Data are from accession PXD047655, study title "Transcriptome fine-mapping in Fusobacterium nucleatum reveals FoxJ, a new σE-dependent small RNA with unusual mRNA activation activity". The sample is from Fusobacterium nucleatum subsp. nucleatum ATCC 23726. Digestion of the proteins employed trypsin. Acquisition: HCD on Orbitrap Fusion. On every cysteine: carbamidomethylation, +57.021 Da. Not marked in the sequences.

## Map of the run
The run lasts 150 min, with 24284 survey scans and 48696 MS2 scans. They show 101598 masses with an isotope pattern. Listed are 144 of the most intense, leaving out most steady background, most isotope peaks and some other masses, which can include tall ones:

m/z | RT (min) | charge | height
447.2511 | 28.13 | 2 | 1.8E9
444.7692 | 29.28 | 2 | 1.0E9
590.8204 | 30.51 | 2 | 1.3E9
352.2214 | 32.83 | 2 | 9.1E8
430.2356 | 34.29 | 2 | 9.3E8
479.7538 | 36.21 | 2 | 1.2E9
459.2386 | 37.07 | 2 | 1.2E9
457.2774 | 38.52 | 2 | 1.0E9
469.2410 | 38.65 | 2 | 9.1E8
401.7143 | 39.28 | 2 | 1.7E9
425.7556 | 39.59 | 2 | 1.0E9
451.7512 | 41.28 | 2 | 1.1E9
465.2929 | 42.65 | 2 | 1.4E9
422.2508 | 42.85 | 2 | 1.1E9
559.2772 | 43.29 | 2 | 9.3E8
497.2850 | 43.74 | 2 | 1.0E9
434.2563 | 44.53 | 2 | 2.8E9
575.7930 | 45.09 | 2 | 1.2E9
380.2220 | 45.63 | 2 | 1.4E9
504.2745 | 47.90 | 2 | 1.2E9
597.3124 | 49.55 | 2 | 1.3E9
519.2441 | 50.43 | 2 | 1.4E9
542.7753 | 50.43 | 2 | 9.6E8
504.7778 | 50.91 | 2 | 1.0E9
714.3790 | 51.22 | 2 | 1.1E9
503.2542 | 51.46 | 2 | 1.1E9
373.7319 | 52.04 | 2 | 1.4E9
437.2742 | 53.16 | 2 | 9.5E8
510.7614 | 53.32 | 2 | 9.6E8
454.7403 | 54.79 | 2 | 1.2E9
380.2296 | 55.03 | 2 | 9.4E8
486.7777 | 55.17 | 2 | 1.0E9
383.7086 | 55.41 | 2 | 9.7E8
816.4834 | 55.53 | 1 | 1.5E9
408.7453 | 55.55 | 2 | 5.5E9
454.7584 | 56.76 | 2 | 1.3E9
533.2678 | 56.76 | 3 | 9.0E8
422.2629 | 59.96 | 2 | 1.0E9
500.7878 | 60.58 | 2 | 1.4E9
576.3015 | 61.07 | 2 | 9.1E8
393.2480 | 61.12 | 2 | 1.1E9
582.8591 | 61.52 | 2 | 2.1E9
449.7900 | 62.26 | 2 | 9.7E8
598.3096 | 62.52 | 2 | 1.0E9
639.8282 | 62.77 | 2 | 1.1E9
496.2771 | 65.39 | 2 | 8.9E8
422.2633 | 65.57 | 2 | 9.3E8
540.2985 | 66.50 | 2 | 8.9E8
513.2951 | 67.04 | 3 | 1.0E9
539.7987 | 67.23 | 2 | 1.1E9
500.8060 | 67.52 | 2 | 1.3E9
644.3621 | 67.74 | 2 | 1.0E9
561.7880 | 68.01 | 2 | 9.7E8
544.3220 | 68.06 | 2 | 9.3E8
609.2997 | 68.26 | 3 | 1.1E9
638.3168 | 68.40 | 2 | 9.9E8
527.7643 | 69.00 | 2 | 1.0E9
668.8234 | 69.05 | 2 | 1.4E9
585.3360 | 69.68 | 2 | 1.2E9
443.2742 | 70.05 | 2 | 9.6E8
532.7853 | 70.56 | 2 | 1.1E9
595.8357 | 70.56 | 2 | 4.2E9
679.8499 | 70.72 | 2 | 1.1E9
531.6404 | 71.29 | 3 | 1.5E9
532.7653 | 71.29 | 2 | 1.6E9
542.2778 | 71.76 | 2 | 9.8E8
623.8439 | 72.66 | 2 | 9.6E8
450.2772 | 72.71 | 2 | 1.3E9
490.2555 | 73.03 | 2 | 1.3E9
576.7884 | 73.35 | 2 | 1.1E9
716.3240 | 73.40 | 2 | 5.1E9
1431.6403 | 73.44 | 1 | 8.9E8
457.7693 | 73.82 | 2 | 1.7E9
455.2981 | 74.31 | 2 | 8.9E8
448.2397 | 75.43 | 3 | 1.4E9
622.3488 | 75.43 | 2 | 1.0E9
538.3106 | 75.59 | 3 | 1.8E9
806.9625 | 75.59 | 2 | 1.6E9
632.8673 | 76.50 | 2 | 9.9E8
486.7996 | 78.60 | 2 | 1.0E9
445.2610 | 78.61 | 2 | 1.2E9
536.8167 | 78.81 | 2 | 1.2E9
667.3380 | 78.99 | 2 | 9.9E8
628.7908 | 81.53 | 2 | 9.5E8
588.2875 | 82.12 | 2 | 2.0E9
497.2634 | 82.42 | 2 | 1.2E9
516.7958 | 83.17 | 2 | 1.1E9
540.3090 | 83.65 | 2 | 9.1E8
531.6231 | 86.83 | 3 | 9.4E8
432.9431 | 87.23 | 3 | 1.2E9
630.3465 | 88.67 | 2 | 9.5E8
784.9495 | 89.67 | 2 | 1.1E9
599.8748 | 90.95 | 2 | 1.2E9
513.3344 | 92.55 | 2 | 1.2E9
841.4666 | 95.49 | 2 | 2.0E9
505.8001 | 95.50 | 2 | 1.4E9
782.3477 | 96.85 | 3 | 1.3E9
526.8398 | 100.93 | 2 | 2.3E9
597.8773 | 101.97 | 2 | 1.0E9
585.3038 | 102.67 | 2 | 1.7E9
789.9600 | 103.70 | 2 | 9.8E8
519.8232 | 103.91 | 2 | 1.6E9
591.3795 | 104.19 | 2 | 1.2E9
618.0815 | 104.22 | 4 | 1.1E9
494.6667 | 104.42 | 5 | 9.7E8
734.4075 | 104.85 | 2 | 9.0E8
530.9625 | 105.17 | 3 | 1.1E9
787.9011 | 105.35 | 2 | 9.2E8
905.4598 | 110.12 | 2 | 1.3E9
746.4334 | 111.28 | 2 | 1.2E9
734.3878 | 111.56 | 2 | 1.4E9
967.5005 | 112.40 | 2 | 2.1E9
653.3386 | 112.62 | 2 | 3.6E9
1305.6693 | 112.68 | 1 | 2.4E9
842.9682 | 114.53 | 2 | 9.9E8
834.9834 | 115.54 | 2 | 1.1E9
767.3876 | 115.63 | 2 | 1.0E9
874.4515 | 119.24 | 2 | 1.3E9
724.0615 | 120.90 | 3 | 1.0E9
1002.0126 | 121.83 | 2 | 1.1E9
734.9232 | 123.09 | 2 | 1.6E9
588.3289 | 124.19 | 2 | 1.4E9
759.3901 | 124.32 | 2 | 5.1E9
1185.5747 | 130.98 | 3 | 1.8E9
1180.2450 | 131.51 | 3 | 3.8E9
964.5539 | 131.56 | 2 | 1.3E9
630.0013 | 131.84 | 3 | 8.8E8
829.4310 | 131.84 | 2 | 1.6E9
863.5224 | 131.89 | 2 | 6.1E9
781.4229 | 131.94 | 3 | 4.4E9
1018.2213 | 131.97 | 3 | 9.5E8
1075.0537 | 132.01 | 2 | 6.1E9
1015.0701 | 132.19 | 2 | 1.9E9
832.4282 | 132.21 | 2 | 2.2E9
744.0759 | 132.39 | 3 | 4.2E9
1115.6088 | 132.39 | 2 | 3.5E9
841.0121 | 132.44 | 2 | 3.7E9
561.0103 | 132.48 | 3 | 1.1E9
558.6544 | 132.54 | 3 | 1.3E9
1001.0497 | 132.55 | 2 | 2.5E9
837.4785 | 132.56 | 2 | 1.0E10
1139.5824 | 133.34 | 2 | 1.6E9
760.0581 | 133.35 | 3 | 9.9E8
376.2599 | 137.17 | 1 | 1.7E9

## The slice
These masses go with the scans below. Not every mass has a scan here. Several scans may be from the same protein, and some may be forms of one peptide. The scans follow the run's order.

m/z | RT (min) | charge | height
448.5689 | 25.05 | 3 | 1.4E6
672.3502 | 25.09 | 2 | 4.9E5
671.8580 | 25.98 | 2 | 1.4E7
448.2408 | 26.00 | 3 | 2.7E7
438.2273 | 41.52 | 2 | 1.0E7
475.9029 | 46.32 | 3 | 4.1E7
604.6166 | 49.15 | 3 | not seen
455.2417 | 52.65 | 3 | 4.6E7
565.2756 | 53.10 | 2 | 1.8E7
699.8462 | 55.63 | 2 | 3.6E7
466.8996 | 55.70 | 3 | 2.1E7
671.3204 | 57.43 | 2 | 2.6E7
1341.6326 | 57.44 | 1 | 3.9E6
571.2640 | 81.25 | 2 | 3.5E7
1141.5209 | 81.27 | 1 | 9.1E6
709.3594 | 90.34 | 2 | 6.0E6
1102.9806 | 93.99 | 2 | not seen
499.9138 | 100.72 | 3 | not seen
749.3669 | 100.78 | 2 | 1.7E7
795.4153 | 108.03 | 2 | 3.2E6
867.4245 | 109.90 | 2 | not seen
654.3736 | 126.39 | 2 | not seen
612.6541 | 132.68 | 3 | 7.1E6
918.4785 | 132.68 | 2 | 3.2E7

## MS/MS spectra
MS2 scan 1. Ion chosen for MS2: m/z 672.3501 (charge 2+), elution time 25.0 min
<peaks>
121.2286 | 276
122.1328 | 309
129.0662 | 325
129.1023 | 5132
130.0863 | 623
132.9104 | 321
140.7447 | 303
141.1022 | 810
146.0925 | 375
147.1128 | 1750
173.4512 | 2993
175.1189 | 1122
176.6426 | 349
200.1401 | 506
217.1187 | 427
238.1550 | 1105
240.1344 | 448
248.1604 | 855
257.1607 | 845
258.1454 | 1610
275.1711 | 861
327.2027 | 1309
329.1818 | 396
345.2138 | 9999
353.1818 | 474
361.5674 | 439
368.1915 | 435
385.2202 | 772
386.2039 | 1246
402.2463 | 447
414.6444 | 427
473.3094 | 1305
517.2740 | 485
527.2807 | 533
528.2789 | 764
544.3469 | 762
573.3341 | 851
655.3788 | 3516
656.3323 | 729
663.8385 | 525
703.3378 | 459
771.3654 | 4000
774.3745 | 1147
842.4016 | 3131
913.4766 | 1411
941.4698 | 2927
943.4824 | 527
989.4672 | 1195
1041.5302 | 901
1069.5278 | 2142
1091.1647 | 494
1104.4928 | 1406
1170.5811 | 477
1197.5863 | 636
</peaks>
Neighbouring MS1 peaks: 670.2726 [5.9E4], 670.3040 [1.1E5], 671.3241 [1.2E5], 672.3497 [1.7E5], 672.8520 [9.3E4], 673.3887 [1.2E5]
First choice: IREEQN(+0.98)AVQQK [99%]
Explained peaks:
| m/z | ion |
|---|---|
| 147.1128 | y1 |
| 275.1711 | y2 |
| 573.3341 | y5 |
| 528.2789 | b4 |
| 656.3323 | b5 |
| 771.3654 | b6 |
| 842.4016 | b7 |
| 941.4698 | b8 |
| 1069.5278 | b9 |
| 1197.5863 | b10 |
| 129.1023 | y1-H2O |
| 130.0863 | y1-NH3 |
| 257.1607 | y2-H2O |
| 258.1454 | y2-NH3 |
| 385.2202 | y3-H2O |
| 386.2039 | y3-NH3 |
| 913.4766 | a8 |
| 1041.5302 | a9 |
| 663.8385 | p-NH3++ |

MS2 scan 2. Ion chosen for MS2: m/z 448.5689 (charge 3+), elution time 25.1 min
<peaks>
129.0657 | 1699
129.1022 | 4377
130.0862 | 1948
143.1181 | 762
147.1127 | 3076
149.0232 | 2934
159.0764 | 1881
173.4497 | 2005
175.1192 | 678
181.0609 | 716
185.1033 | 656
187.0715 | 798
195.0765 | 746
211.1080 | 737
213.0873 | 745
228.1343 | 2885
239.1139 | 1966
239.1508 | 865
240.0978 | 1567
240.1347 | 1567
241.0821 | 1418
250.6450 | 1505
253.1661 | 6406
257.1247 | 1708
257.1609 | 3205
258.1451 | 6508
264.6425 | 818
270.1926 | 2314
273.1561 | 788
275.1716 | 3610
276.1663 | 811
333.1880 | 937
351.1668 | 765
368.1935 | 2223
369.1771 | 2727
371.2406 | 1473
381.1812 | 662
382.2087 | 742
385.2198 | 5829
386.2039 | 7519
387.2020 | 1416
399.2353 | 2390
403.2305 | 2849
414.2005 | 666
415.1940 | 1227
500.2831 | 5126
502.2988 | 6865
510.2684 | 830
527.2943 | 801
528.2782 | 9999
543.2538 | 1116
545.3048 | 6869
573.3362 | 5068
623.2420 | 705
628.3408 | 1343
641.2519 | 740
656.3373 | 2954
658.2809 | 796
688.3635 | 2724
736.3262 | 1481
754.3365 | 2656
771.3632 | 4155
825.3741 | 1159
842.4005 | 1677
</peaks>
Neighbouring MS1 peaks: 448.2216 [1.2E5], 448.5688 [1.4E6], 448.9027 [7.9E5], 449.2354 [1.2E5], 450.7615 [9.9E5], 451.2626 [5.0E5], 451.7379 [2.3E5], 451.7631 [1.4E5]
The same neutral mass as scan 1, in a different charge state and at about the same time. Recurring here: that scan's b4, b5, b6, b7, y1, y2 and y5.
First choice: IREEQN(+0.98)AVQQK [99%]
Explained peaks:
| m/z | ion |
|---|---|
| 147.1127 | y1 |
| 275.1716 | y2 |
| 403.2305 | y3 |
| 502.2988 | y4 |
| 573.3362 | y5 |
| 688.3635 | y6 |
| 270.1926 | b2 |
| 399.2353 | b3 |
| 528.2782 | b4 |
| 264.6425 | b4++ |
| 656.3373 | b5 |
| 771.3632 | b6 |
| 842.4005 | b7 |
| 129.1022 | y1-H2O |
| 130.0862 | y1-NH3 |
| 257.1609 | y2-H2O |
| 258.1451 | y2-NH3 |
| 385.2198 | y3-H2O |
| 386.2039 | y3-NH3 |
| 253.1661 | b2-NH3 |
| 382.2087 | b3-NH3 |
| 510.2684 | b4-H2O |
| 754.3365 | b6-NH3 |
| 825.3741 | b7-NH3 |
| 371.2406 | a3 |
| 500.2831 | a4 |
| 628.3408 | a5 |
| 159.0764 | int. N(+0.98)A-CO |
| 187.0715 | int. N(+0.98)A |
| 228.1343 | int. VQ |
| 257.1247 | int. QQ |
| 414.2005 | int. QN(+0.98)AV |
| 415.1940 | int. REE |
| 543.2538 | int. REEQ |

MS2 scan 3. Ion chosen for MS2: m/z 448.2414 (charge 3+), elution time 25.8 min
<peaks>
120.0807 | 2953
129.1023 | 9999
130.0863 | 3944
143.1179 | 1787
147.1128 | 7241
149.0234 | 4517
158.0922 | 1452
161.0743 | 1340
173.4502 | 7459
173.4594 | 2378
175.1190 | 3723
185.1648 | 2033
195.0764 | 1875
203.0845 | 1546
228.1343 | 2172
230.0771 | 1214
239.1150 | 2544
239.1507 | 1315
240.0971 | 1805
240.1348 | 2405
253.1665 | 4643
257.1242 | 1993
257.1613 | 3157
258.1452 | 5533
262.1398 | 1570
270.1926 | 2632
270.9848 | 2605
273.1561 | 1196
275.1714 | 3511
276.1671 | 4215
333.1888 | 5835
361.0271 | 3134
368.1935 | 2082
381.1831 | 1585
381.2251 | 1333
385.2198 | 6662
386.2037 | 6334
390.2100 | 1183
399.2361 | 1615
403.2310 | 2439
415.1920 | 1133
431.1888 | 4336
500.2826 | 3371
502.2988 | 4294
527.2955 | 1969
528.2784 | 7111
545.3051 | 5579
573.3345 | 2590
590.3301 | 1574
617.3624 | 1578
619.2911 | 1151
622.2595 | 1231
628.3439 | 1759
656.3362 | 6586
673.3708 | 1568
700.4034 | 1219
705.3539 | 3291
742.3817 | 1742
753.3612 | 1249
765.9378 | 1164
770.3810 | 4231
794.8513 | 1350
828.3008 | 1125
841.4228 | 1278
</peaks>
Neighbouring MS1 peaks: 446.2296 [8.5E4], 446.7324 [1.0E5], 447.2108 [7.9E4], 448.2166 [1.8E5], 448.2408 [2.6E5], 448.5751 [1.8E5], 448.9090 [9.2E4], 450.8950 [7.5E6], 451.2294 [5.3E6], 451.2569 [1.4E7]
Compared with scan 2, the neutral mass is about 0.98 Da lighter. Recurring here: scan 2's b3, b4, b5, y1, y2, y3, y4 and y5. Shifted by that mass: scan 2's b6 to 770.3810, b7 to 841.4228.
First choice: IREEQNAVQQK [99%]
Explained peaks:
| m/z | ion |
|---|---|
| 147.1128 | y1 |
| 275.1714 | y2 |
| 403.2310 | y3 |
| 502.2988 | y4 |
| 573.3345 | y5 |
| 270.1926 | b2 |
| 399.2361 | b3 |
| 528.2784 | b4 |
| 656.3362 | b5 |
| 770.3810 | b6 |
| 841.4228 | b7 |
| 129.1023 | y1-H2O |
| 130.0863 | y1-NH3 |
| 257.1613 | y2-H2O |
| 258.1452 | y2-NH3 |
| 385.2198 | y3-H2O |
| 386.2037 | y3-NH3 |
| 253.1665 | b2-NH3 |
| 381.2251 | b3-H2O |
| 500.2826 | a4 |
| 628.3439 | a5 |
| 742.3817 | a6 |
| 415.1920 | int. REE |

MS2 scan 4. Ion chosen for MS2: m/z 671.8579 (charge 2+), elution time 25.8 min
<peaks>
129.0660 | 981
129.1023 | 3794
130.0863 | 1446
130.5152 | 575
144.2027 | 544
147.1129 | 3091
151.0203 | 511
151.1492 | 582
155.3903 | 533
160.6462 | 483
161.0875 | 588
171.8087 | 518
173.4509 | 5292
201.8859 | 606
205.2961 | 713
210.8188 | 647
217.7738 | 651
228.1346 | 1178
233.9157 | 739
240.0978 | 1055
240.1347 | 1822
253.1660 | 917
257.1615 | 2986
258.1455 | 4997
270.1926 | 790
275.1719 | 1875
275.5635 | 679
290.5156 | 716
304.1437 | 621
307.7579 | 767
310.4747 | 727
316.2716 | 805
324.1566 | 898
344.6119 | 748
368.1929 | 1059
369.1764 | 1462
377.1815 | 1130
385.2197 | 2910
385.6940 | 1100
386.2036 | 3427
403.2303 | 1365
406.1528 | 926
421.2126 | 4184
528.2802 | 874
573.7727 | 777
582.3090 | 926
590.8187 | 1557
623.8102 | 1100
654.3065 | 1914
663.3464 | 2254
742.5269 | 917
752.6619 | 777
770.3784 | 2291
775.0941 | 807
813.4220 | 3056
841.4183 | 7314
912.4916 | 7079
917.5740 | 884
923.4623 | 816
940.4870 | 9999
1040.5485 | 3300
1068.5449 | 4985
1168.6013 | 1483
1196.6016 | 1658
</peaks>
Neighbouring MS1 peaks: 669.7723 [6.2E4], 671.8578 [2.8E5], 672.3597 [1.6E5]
Same neutral mass as scan 3, in a different charge state and at about the same time. Recurring here: scan 3's b2, b4, b6, b7, y1, y2 and y3.
First choice: IREEQNAVQQK [99%]
Explained peaks:
| m/z | ion |
|---|---|
| 147.1129 | y1 |
| 275.1719 | y2 |
| 403.2303 | y3 |
| 270.1926 | b2 |
| 528.2802 | b4 |
| 770.3784 | b6 |
| 385.6940 | b6++ |
| 841.4183 | b7 |
| 421.2126 | b7++ |
| 940.4870 | b8 |
| 1068.5449 | b9 |
| 1196.6016 | b10 |
| 129.1023 | y1-H2O |
| 130.0863 | y1-NH3 |
| 257.1615 | y2-H2O |
| 258.1455 | y2-NH3 |
| 385.2197 | y3-H2O |
| 386.2036 | y3-NH3 |
| 253.1660 | b2-NH3 |
| 377.1815 | b6-NH3++ |
| 923.4623 | b8-NH3 |
| 813.4220 | a7 |
| 912.4916 | a8 |
| 1040.5485 | a9 |
| 1168.6013 | a10 |
| 663.3464 | p-NH3++ |
| 228.1346 | int. VQ |

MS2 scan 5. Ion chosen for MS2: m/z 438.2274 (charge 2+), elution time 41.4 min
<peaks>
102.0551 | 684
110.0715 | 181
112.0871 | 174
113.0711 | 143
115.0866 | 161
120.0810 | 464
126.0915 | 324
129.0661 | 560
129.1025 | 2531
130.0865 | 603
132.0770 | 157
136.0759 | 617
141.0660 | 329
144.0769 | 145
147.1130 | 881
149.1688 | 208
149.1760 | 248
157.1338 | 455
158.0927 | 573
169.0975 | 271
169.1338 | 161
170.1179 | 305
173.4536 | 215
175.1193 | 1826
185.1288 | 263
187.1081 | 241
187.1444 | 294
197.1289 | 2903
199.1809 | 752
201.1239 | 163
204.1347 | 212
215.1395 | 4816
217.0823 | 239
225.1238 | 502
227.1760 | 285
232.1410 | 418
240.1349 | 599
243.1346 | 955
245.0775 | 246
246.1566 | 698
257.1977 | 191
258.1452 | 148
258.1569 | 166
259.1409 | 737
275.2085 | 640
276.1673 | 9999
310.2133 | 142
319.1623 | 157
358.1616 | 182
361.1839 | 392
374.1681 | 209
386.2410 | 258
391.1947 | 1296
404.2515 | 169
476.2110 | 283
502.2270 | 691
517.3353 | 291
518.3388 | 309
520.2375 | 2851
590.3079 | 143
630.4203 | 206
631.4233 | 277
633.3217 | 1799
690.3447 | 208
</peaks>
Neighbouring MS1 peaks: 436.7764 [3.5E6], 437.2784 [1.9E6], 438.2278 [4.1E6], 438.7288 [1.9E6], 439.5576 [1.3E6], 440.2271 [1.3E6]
First choice: ELIEDTR [99%]
Explained peaks:
| m/z | ion |
|---|---|
| 175.1193 | y1 |
| 276.1673 | y2 |
| 391.1947 | y3 |
| 520.2375 | y4 |
| 633.3217 | y5 |
| 243.1346 | b2 |
| 158.0927 | y1-NH3 |
| 258.1569 | y2-H2O |
| 259.1409 | y2-NH3 |
| 374.1681 | y3-NH3 |
| 502.2270 | y4-H2O |
| 225.1238 | b2-H2O |
| 102.0551 | a1 |
| 215.1395 | a2 |
| 199.1809 | int. LI-CO |
| 217.0823 | int. DT |
| 227.1760 | int. LI |
| 245.0775 | int. ED |
| 358.1616 | int. IED |
| 112.0871 | R-NH3 immonium |

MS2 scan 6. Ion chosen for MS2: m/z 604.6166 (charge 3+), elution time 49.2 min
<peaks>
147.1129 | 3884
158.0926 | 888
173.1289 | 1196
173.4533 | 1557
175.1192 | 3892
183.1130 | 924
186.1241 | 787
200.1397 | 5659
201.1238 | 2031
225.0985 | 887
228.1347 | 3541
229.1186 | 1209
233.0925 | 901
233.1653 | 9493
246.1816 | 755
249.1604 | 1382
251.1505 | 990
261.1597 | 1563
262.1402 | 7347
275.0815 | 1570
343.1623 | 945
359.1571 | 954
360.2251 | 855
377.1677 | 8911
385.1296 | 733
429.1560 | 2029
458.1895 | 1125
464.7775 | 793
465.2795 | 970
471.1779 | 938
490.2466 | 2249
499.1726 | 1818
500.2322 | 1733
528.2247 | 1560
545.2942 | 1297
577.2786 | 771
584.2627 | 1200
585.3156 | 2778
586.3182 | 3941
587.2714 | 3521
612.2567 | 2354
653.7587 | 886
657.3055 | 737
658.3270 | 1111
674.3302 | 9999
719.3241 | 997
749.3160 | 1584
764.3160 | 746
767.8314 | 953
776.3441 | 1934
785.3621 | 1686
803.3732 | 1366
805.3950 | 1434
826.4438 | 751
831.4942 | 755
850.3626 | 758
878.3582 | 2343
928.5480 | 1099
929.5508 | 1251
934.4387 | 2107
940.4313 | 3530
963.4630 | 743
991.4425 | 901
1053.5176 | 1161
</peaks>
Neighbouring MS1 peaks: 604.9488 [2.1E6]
First choice: FLNCSHIHEPGCNVK [99%]
Explained peaks:
| m/z | ion |
|---|---|
| 147.1129 | y1 |
| 246.1816 | y2 |
| 360.2251 | y3 |
| 577.2786 | y5 |
| 674.3302 | y6 |
| 803.3732 | y7 |
| 940.4313 | y8 |
| 1053.5176 | y9 |
| 719.3241 | y12++ |
| 776.3441 | y13++ |
| 261.1597 | b2 |
| 657.3055 | y6-NH3 |
| 785.3621 | y7-H2O |
| 767.8314 | y13-NH3++ |
| 233.1653 | a2 |
| 385.1296 | int. CSH |
| 429.1560 | int. PGCN |
| 499.1726 | int. NCSH |
| 528.2247 | int. PGCNV |

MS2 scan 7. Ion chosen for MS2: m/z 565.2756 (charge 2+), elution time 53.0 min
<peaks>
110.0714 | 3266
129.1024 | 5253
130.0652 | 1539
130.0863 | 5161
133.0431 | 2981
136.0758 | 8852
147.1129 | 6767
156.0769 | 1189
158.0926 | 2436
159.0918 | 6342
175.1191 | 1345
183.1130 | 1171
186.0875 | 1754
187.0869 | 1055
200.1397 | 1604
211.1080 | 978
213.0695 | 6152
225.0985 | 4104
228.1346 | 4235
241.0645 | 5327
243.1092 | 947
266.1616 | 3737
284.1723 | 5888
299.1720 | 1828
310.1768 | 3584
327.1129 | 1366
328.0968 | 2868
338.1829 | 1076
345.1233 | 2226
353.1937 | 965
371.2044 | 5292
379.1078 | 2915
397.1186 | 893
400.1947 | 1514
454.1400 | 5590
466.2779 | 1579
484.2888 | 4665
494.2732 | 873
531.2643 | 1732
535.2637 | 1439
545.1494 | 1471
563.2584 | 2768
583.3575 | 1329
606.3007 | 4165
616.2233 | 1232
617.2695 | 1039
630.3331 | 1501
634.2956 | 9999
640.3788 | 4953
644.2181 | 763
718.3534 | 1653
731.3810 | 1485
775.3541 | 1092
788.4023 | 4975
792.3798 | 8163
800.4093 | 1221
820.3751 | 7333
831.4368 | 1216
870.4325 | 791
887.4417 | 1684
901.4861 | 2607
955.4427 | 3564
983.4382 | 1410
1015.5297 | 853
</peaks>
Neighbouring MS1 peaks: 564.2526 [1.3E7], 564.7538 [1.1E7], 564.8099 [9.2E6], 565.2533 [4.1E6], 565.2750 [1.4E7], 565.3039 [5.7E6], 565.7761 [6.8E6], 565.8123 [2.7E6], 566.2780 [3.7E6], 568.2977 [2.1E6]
First choice: RENYAWYK [99%]
Explained peaks:
| m/z | ion |
|---|---|
| 147.1129 | y1 |
| 310.1768 | y2 |
| 400.1947 | b3 |
| 563.2584 | b4 |
| 634.2956 | b5 |
| 820.3751 | b6 |
| 983.4382 | b7 |
| 129.1024 | y1-H2O |
| 130.0863 | y1-NH3 |
| 617.2695 | b5-NH3 |
| 535.2637 | a4 |
| 606.3007 | a5 |
| 792.3798 | a6 |
| 955.4427 | a7 |
| 136.0758 | Y immonium |
| 159.0918 | W immonium |
Looks chimeric with: INLGTVNQNR/2 at m/z 564.81, with y1 175.1191, b2 228.1346, y4 531.2643, y5 630.3331, y6 731.3810, y7 788.4023, y8 901.4861, y9 1015.5297

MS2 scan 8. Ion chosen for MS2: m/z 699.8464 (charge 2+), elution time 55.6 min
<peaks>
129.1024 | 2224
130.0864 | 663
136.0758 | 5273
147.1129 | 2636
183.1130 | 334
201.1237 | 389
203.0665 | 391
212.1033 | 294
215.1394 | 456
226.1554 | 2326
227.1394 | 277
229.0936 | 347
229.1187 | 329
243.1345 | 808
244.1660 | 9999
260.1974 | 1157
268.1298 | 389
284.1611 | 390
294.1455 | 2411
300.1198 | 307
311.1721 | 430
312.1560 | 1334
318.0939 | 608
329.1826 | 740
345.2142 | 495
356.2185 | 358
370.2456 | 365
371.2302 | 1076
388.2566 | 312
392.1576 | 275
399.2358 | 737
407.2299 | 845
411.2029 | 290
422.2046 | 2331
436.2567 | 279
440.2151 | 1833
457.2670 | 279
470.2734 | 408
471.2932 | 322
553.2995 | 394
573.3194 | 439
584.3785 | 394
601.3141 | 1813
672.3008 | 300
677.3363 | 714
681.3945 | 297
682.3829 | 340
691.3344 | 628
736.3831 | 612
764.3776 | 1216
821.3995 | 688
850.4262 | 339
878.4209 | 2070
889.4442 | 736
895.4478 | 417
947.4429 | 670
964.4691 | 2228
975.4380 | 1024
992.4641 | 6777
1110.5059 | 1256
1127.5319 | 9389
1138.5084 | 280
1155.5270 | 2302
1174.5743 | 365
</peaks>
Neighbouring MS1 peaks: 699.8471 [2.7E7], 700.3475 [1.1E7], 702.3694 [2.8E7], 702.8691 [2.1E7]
First choice: RLEAMYGGNYPK [99%]
Explained peaks:
| m/z | ion |
|---|---|
| 147.1129 | y1 |
| 244.1660 | y2 |
| 407.2299 | y3 |
| 399.2358 | b3 |
| 470.2734 | b4 |
| 601.3141 | b5 |
| 764.3776 | b6 |
| 821.3995 | b7 |
| 411.2029 | b7++ |
| 878.4209 | b8 |
| 992.4641 | b9 |
| 1155.5270 | b10 |
| 129.1024 | y1-H2O |
| 130.0864 | y1-NH3 |
| 226.1554 | y2-H2O |
| 227.1394 | y2-NH3 |
| 975.4380 | b9-NH3 |
| 1138.5084 | b10-NH3 |
| 573.3194 | a5 |
| 736.3831 | a6 |
| 850.4262 | a8 |
| 964.4691 | a9 |
| 1127.5319 | a10 |
| 691.3344 | p-NH3++ |
| 215.1394 | int. LE-CO |
| 229.0936 | int. GGN |
| 243.1345 | int. LE |
| 392.1576 | int. YGGN |
| 136.0758 | Y immonium |

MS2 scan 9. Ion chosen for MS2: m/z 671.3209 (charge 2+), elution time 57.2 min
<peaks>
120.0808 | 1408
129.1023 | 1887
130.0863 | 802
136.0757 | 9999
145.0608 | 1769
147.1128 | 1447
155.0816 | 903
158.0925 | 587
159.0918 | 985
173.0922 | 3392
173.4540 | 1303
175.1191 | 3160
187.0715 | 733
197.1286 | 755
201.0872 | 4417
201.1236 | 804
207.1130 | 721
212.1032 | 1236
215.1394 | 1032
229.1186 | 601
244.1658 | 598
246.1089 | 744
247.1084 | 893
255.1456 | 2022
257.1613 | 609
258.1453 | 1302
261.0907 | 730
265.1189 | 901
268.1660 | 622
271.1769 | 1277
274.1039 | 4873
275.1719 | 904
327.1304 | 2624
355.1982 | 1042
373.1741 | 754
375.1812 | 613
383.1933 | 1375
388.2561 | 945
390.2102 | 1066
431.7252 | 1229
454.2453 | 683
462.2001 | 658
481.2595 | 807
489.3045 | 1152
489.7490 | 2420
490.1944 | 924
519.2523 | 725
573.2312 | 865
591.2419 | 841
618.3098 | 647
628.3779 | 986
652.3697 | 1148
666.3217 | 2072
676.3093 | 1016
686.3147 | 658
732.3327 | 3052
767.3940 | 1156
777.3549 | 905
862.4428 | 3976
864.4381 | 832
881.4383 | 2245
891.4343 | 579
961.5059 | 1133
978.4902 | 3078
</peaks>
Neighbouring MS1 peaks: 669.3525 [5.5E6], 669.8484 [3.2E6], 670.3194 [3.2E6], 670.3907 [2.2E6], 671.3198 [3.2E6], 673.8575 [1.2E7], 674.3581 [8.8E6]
First choice: AEYPNDYTLQK [99%]
Explained peaks:
| m/z | ion |
|---|---|
| 147.1128 | y1 |
| 275.1719 | y2 |
| 388.2561 | y3 |
| 489.3045 | y4 |
| 652.3697 | y5 |
| 767.3940 | y6 |
| 881.4383 | y7 |
| 978.4902 | y8 |
| 489.7490 | y8++ |
| 201.0872 | b2 |
| 129.1023 | y1-H2O |
| 130.0863 | y1-NH3 |
| 257.1613 | y2-H2O |
| 258.1453 | y2-NH3 |
| 173.0922 | a2 |
| 327.1304 | int. PND |
| 490.1944 | int. YPND |
| 591.2419 | int. PNDYT |
| 136.0757 | Y immonium |

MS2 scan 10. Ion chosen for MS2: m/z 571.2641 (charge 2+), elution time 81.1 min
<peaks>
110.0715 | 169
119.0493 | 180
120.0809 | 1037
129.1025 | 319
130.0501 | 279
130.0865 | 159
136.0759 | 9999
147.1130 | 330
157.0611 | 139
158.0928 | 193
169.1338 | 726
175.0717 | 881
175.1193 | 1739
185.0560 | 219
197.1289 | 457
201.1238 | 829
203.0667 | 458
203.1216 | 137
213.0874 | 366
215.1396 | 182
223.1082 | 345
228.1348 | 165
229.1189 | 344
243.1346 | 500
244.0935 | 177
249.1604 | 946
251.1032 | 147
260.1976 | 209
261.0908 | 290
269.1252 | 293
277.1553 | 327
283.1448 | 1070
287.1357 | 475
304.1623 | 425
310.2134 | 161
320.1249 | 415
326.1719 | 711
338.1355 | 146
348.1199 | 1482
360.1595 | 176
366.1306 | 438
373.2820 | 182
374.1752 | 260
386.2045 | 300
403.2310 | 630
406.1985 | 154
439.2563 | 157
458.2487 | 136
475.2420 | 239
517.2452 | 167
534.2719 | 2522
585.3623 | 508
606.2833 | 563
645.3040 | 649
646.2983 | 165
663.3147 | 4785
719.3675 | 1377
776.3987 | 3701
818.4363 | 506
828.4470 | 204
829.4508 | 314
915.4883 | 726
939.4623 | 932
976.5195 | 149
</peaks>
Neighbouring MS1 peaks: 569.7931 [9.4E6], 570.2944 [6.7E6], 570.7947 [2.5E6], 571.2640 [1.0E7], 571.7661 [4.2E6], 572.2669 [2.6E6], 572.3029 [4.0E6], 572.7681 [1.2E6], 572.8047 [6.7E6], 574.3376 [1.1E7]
First choice: DSYLEMVER [99%]
Explained peaks:
| m/z | ion |
|---|---|
| 175.1193 | y1 |
| 304.1623 | y2 |
| 403.2310 | y3 |
| 534.2719 | y4 |
| 663.3147 | y5 |
| 776.3987 | y6 |
| 939.4623 | y7 |
| 203.0667 | b2 |
| 366.1306 | b3 |
| 158.0928 | y1-NH3 |
| 287.1357 | y2-NH3 |
| 386.2045 | y3-NH3 |
| 517.2452 | y4-NH3 |
| 645.3040 | y5-H2O |
| 185.0560 | b2-H2O |
| 348.1199 | b3-H2O |
| 175.0717 | a2 |
| 338.1355 | a3 |
| 201.1238 | int. VE-CO |
| 215.1396 | int. LE-CO |
| 223.1082 | int. SY-CO |
| 229.1189 | int. VE |
| 243.1346 | int. LE |
| 249.1604 | int. YL-CO |
| 251.1032 | int. SY |
| 261.0908 | int. EM |
| 277.1553 | int. YL |
| 360.1595 | int. EMV |
| 374.1752 | int. LEM |
| 406.1985 | int. YLE |
| 136.0759 | Y immonium |

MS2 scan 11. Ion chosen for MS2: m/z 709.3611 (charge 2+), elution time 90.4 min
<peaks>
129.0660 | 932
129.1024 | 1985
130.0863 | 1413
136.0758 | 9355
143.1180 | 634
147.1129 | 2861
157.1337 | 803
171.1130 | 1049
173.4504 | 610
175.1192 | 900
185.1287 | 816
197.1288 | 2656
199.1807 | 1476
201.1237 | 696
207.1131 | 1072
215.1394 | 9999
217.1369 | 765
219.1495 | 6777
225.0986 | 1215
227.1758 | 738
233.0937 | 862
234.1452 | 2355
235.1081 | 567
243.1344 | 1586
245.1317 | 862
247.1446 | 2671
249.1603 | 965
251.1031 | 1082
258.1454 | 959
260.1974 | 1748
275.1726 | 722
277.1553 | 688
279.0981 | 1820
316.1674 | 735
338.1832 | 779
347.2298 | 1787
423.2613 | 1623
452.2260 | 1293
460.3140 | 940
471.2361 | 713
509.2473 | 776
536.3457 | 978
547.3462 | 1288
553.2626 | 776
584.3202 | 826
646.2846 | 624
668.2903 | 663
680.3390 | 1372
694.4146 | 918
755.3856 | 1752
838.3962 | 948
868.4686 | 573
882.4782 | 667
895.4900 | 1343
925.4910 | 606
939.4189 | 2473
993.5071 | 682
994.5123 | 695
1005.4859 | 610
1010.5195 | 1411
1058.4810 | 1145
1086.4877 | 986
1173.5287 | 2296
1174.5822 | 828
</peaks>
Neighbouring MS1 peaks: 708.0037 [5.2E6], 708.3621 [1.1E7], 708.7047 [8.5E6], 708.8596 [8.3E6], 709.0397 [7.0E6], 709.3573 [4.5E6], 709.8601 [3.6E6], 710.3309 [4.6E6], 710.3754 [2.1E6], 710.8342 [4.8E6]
First choice: EIYDSNFSLLSK picked at isotope +2 [99%]
Explained peaks:
| m/z | ion |
|---|---|
| 147.1129 | y1 |
| 234.1452 | y2 |
| 347.2298 | y3 |
| 460.3140 | y4 |
| 547.3462 | y5 |
| 694.4146 | y6 |
| 895.4900 | y8 |
| 1010.5195 | y9 |
| 243.1344 | b2 |
| 129.1024 | y1-H2O |
| 130.0863 | y1-NH3 |
| 215.1394 | a2 |
| 136.0758 | Y immonium |

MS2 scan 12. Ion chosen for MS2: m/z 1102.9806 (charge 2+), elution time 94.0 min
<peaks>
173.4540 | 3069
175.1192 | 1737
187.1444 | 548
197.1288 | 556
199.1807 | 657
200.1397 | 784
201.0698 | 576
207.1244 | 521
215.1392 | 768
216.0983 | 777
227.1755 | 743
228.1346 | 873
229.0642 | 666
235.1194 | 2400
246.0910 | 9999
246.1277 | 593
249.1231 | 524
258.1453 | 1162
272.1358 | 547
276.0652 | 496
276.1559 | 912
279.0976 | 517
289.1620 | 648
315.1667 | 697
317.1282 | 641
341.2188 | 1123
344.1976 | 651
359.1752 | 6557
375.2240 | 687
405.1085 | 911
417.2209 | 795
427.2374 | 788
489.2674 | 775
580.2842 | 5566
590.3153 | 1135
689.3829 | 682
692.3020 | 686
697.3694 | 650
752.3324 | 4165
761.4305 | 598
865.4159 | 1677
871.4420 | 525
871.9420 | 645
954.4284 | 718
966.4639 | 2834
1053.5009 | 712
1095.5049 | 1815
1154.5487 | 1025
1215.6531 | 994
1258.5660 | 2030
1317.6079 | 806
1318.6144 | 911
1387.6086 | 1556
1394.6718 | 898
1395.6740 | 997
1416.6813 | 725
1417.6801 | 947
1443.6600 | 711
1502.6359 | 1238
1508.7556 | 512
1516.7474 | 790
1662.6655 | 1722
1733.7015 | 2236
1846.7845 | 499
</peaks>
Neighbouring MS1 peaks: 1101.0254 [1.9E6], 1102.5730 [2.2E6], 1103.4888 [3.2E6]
First choice: MNLLACDEYETIGDYQNR [99%]
Explained peaks:
| m/z | ion |
|---|---|
| 175.1192 | y1 |
| 289.1620 | y2 |
| 417.2209 | y3 |
| 580.2842 | y4 |
| 752.3324 | y6 |
| 865.4159 | y7 |
| 966.4639 | y8 |
| 1095.5049 | y9 |
| 1258.5660 | y10 |
| 1387.6086 | y11 |
| 1502.6359 | y12 |
| 1662.6655 | y13 |
| 1733.7015 | y14 |
| 1846.7845 | y15 |
| 246.0910 | b2 |
| 359.1752 | b3 |
| 272.1358 | y2-NH3 |
| 229.0642 | b2-NH3 |
| 187.1444 | int. TI-CO |
| 197.1288 | int. TI-H2O |
| 199.1807 | int. LL-CO |
| 200.1397 | int. NL-CO |
| 215.1392 | int. TI |
| 227.1755 | int. LL |
| 228.1346 | int. NL |
| 276.0652 | int. CD |
| 279.0976 | int. DY |
| 341.2188 | int. NLL |
| 405.1085 | int. CDE |

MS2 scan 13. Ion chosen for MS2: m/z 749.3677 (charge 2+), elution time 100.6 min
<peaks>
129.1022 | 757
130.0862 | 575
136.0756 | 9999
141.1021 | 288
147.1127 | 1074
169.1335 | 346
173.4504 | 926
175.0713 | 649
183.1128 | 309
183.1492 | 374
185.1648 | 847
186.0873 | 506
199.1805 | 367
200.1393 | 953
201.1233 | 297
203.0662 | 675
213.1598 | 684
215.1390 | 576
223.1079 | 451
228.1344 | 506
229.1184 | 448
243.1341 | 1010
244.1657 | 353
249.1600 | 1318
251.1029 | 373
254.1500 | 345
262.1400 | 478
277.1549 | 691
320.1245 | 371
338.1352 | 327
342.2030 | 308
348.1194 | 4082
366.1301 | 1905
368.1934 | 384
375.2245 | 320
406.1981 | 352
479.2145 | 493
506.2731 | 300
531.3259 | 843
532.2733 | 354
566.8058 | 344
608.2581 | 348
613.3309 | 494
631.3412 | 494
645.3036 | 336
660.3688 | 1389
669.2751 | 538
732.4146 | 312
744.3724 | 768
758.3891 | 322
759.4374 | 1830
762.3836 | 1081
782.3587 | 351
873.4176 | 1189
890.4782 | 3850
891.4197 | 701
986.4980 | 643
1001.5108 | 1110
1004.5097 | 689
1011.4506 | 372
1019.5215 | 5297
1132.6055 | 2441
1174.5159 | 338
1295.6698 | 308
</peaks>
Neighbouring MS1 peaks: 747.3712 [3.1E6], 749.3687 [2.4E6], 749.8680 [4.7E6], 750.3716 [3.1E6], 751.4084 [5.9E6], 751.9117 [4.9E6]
Against scan 10, this peptide measures about 356.21 Da heavier. Shared peaks include scan 10's b2 and b3. Moved by the same mass: scan 10's y1 to 531.3259 (y4 here), y2 to 660.3688 (y5 here), y3 to 759.4374 (y6 here), y4 to 890.4782 (y7 here), y5 to 1019.5215 (y8 here).
First choice: DSYLEMVERLDK [99%]
Explained peaks:
| m/z | ion |
|---|---|
| 147.1127 | y1 |
| 262.1400 | y2 |
| 375.2245 | y3 |
| 531.3259 | y4 |
| 660.3688 | y5 |
| 759.4374 | y6 |
| 890.4782 | y7 |
| 1019.5215 | y8 |
| 1132.6055 | y9 |
| 566.8058 | y9++ |
| 1295.6698 | y10 |
| 203.0662 | b2 |
| 366.1301 | b3 |
| 479.2145 | b4 |
| 608.2581 | b5 |
| 129.1022 | y1-H2O |
| 130.0862 | y1-NH3 |
| 1001.5108 | y8-H2O |
| 348.1194 | b3-H2O |
| 175.0713 | a2 |
| 338.1352 | a3 |
| 201.1233 | int. VE-CO |
| 215.1390 | int. LE-CO |
| 223.1079 | int. SY-CO |
| 229.1184 | int. VE |
| 243.1341 | int. LE |
| 249.1600 | int. YL-CO |
| 251.1029 | int. SY |
| 277.1549 | int. YL |
| 406.1981 | int. YLE |
| 136.0756 | Y immonium |

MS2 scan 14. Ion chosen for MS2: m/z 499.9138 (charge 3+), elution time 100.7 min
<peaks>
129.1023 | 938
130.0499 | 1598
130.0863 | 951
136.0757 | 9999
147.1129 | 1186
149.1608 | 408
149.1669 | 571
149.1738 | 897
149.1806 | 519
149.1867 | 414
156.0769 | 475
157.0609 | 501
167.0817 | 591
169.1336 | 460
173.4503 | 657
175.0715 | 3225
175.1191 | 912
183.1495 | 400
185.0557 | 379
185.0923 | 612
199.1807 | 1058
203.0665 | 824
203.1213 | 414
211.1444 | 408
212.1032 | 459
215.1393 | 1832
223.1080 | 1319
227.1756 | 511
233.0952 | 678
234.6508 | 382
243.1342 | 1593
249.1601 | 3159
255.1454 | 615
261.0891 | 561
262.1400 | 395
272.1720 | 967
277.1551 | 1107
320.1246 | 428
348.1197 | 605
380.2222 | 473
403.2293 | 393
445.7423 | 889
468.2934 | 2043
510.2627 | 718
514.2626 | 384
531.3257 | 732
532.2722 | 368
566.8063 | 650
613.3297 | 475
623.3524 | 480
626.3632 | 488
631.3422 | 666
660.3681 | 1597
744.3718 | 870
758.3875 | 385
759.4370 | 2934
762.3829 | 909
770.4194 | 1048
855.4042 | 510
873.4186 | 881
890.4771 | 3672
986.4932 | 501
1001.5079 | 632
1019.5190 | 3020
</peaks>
Same neutral mass as scan 13, in a different charge state and at about the same time. Shared peaks include scan 13's y1, y2, y4, y5, y6, y7, y8 and y9++.
First choice: DSYLEMVERLDK [99%]
Explained peaks:
| m/z | ion |
|---|---|
| 147.1129 | y1 |
| 262.1400 | y2 |
| 531.3257 | y4 |
| 660.3681 | y5 |
| 759.4370 | y6 |
| 380.2222 | y6++ |
| 890.4771 | y7 |
| 445.7423 | y7++ |
| 1019.5190 | y8 |
| 510.2627 | y8++ |
| 566.8063 | y9++ |
| 203.0665 | b2 |
| 129.1023 | y1-H2O |
| 130.0863 | y1-NH3 |
| 1001.5079 | y8-H2O |
| 185.0557 | b2-H2O |
| 348.1197 | b3-H2O |
| 175.0715 | a2 |
| 215.1393 | int. LE-CO |
| 233.0952 | int. EM-CO |
| 243.1342 | int. LE |
| 249.1601 | int. YL-CO |
| 261.0891 | int. EM |
| 277.1551 | int. YL |
| 514.2626 | int. ERLD |
| 136.0757 | Y immonium |

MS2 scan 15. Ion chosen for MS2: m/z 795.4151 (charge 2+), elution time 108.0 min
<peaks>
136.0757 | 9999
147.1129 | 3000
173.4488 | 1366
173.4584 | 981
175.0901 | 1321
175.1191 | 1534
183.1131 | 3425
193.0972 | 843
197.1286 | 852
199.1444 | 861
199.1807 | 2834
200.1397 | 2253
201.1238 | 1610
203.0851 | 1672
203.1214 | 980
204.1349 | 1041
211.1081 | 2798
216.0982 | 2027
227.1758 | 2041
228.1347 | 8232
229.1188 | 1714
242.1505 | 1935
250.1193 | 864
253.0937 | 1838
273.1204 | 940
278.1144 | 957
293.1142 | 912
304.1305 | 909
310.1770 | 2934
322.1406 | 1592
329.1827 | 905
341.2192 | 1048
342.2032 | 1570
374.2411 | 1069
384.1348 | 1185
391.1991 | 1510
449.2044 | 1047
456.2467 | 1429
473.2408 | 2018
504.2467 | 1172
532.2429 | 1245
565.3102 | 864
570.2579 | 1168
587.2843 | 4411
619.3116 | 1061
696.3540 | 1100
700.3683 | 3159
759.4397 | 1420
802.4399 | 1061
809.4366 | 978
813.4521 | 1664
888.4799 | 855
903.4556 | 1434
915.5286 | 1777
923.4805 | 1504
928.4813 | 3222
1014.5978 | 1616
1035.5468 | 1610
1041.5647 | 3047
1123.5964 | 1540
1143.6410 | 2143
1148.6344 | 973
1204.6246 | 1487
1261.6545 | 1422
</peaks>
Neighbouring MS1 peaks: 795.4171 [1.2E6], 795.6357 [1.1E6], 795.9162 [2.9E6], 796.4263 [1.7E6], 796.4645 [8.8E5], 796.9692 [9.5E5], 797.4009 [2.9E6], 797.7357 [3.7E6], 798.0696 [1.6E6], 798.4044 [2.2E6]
First choice: LNTGYLDIINYYK [99%]
Explained peaks:
| m/z | ion |
|---|---|
| 147.1129 | y1 |
| 310.1770 | y2 |
| 473.2408 | y3 |
| 587.2843 | y4 |
| 700.3683 | y5 |
| 813.4521 | y6 |
| 928.4813 | y7 |
| 1041.5647 | y8 |
| 1204.6246 | y9 |
| 1261.6545 | y10 |
| 228.1347 | b2 |
| 329.1827 | b3 |
| 570.2579 | y4-NH3 |
| 211.1081 | b2-NH3 |
| 532.2429 | b5-NH3 |
| 200.1397 | a2 |
| 199.1807 | int. II-CO |
| 201.1238 | int. LD-CO |
| 216.0982 | int. NT |
| 227.1758 | int. II |
| 229.1188 | int. LD |
| 250.1193 | int. NY-CO |
| 273.1204 | int. NTG |
| 278.1144 | int. NY |
| 304.1305 | int. TGY-H2O |
| 322.1406 | int. TGY |
| 341.2192 | int. IIN |
| 342.2032 | int. LDI |
| 391.1991 | int. INY |
| 449.2044 | int. GYLD |
| 456.2467 | int. DIIN |
| 136.0757 | Y immonium |

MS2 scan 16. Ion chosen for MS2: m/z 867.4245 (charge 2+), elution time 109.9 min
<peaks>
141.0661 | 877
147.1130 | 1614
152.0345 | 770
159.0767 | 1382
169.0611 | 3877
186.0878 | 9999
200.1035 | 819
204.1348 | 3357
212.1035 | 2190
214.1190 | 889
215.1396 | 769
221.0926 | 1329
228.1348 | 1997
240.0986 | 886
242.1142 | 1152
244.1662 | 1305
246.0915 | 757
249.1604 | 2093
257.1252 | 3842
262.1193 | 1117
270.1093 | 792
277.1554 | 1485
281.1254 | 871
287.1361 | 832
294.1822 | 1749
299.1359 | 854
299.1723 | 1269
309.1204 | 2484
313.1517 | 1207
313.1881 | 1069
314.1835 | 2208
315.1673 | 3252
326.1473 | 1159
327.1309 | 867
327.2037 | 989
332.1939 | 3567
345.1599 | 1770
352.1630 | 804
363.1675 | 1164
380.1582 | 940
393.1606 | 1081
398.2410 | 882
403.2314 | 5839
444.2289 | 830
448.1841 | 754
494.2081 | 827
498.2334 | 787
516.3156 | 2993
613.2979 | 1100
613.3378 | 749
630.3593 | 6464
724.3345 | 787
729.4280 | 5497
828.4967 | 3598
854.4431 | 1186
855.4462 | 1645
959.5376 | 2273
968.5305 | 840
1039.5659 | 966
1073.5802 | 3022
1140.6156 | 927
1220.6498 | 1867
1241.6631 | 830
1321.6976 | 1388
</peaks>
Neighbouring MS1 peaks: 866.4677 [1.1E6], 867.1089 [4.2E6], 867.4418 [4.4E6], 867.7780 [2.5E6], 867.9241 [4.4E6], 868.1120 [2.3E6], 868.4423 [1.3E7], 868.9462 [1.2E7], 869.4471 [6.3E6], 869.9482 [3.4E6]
First choice: YGSDATTAILQGFDFK [90%]
Explained peaks:
| m/z | ion |
|---|---|
| 147.1130 | y1 |
| 294.1822 | y2 |
| 613.2979 | y5 |
| 854.4431 | y7 |
| 221.0926 | b2 |
| 277.1554 | y2-NH3 |
| 724.3345 | y6-NH3 |

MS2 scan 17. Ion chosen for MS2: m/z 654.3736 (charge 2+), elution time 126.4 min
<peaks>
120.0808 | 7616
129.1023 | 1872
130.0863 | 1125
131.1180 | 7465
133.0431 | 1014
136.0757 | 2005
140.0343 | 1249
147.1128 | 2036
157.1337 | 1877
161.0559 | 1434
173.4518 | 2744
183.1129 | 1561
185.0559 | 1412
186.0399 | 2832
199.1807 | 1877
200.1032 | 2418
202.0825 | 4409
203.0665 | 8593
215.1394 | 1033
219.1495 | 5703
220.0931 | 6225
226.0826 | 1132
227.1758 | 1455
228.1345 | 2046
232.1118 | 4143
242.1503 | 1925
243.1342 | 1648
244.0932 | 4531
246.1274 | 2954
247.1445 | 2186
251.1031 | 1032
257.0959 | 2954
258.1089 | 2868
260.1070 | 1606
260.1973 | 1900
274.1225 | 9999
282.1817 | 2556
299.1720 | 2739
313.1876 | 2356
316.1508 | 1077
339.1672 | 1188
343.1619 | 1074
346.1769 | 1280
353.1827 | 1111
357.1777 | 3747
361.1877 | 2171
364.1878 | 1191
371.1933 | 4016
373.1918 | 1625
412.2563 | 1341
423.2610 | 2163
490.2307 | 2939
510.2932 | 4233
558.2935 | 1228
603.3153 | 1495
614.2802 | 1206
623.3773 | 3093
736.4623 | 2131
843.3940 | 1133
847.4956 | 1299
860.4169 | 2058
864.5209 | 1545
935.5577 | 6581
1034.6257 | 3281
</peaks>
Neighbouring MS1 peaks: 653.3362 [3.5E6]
First choice: LCVAQILSYIK [99%]
Explained peaks:
| m/z | ion |
|---|---|
| 147.1128 | y1 |
| 260.1973 | y2 |
| 423.2610 | y3 |
| 510.2932 | y4 |
| 623.3773 | y5 |
| 736.4623 | y6 |
| 864.5209 | y7 |
| 935.5577 | y8 |
| 1034.6257 | y9 |
| 274.1225 | b2 |
| 373.1918 | b3 |
| 129.1023 | y1-H2O |
| 130.0863 | y1-NH3 |
| 847.4956 | y7-NH3 |
| 246.1274 | a2 |
| 299.1720 | int. VAQ |
| 313.1876 | int. AQI |
| 346.1769 | int. LSY-H2O |
| 364.1878 | int. LSY |
| 412.2563 | int. VAQI |
| 133.0431 | C(cam) immonium |
| 136.0757 | Y immonium |

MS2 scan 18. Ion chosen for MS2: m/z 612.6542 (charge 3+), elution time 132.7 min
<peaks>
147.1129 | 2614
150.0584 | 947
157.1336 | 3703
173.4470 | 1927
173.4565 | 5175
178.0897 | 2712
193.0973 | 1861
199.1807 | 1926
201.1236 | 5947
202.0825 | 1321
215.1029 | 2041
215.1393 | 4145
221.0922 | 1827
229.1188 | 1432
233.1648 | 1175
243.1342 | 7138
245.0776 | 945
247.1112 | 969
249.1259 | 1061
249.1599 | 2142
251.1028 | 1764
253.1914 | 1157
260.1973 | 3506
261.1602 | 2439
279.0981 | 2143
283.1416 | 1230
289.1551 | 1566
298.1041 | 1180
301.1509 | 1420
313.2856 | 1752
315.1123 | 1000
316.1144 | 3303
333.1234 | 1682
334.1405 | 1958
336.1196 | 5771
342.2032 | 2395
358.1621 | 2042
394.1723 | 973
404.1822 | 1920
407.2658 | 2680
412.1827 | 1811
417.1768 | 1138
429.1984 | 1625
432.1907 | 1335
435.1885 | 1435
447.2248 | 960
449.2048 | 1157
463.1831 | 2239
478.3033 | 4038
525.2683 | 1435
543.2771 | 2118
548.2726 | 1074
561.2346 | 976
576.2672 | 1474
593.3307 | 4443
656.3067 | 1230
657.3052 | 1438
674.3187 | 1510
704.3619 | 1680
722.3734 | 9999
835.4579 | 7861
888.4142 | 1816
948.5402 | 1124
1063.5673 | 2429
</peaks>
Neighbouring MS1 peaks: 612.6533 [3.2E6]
First choice: IEVNSMVDIIEDAFLK [99%]
Explained peaks:
| m/z | ion |
|---|---|
| 147.1129 | y1 |
| 260.1973 | y2 |
| 407.2658 | y3 |
| 478.3033 | y4 |
| 593.3307 | y5 |
| 722.3734 | y6 |
| 835.4579 | y7 |
| 948.5402 | y8 |
| 1063.5673 | y9 |
| 243.1342 | b2 |
| 342.2032 | b3 |
| 543.2771 | b5 |
| 674.3187 | b6 |
| 888.4142 | b8 |
| 704.3619 | y6-H2O |
| 525.2683 | b5-H2O |
| 656.3067 | b6-H2O |
| 215.1393 | a2 |
| 201.1236 | int. EV-CO |
| 202.0825 | int. NS |
| 215.1029 | int. VD |
| 229.1188 | int. EV |
| 233.1648 | int. FL-CO |
| 245.0776 | int. ED |
| 261.1602 | int. FL |
| 283.1416 | int. VNS-H2O |
| 298.1041 | int. EDA-H2O |
| 301.1509 | int. VNS |
| 315.1123 | int. NSM-H2O |
| 316.1144 | int. EDA |
| 333.1234 | int. NSM |
| 334.1405 | int. DAF |
| 358.1621 | int. IED |
| 429.1984 | int. IEDA |
| 432.1907 | int. VNSM |
| 447.2248 | int. DAFL |
| 463.1831 | int. EDAF |

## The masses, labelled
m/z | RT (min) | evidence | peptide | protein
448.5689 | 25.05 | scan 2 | IREEQN(+0.98)AVQQK | Uncharacterized protein (D5RBL0)
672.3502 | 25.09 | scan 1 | IREEQN(+0.98)AVQQK | Uncharacterized protein (D5RBL0)
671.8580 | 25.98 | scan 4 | IREEQNAVQQK | Uncharacterized protein (D5RBL0)
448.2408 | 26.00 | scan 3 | IREEQNAVQQK | Uncharacterized protein (D5RBL0)
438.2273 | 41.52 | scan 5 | ELIEDTR | Na/Pi-cotransporter II-like protein (D5RFX5)
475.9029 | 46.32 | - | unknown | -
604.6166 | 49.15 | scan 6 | FLNCSHIHEPGCNVK | rsgA
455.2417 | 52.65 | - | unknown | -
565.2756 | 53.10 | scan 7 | RENYAWYK | Uncharacterized protein (D5RBL0)
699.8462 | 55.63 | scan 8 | RLEAMYGGNYPK | Uncharacterized protein (D5RBL0)
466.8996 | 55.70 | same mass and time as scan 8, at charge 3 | RLEAMYGGNYPK | Uncharacterized protein (D5RBL0)
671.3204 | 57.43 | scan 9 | AEYPNDYTLQK | Uncharacterized protein (D5RBL0)
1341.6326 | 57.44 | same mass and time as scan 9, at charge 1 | AEYPNDYTLQK | Uncharacterized protein (D5RBL0)
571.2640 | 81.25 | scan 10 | DSYLEMVER | Uncharacterized protein (D5RBL0)
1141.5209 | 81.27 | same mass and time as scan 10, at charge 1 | DSYLEMVER | Uncharacterized protein (D5RBL0)
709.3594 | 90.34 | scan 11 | EIYDSNFSLLSK picked at isotope +2 | Na/Pi-cotransporter II-like protein (D5RFX5)
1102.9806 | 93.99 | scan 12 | MNLLACDEYETIGDYQNR | Na/Pi-cotransporter II-like protein (D5RFX5)
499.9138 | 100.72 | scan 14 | DSYLEMVERLDK | Uncharacterized protein (D5RBL0)
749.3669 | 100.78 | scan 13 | DSYLEMVERLDK | Uncharacterized protein (D5RBL0)
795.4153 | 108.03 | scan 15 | LNTGYLDIINYYK | Na/Pi-cotransporter II-like protein (D5RFX5)
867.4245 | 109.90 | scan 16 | YGSDATTAILQGFDFK | yhfE
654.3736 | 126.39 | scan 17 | LCVAQILSYIK | yhfE
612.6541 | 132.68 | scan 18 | IEVNSMVDIIEDAFLK | Na/Pi-cotransporter II-like protein (D5RFX5)
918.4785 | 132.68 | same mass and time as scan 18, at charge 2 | IEVNSMVDIIEDAFLK | Na/Pi-cotransporter II-like protein (D5RFX5)

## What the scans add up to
- Scans 1, 2, 3, 4, 7, 8, 9, 10, 13 and 14: 6 peptides of Uncharacterized protein (HMPREF0397_0595, D5RBL0). These scans cover residues 44-63, 77-88, 107-117 and 152-162 of its 177 residues.
- Scans 5, 11, 12, 15 and 18: 5 peptides of Na/Pi-cotransporter II-like protein (HMPREF0397_2110, D5RFX5). These scans cover residues 344-359, 390-401, 406-430 and 511-523 of its 539 residues.
- Scans 16 and 17: 2 peptides of M42 glutamyl aminopeptidase (yhfE, D5RA41). These scans cover residues 191-201 and 296-311 of its 344 residues.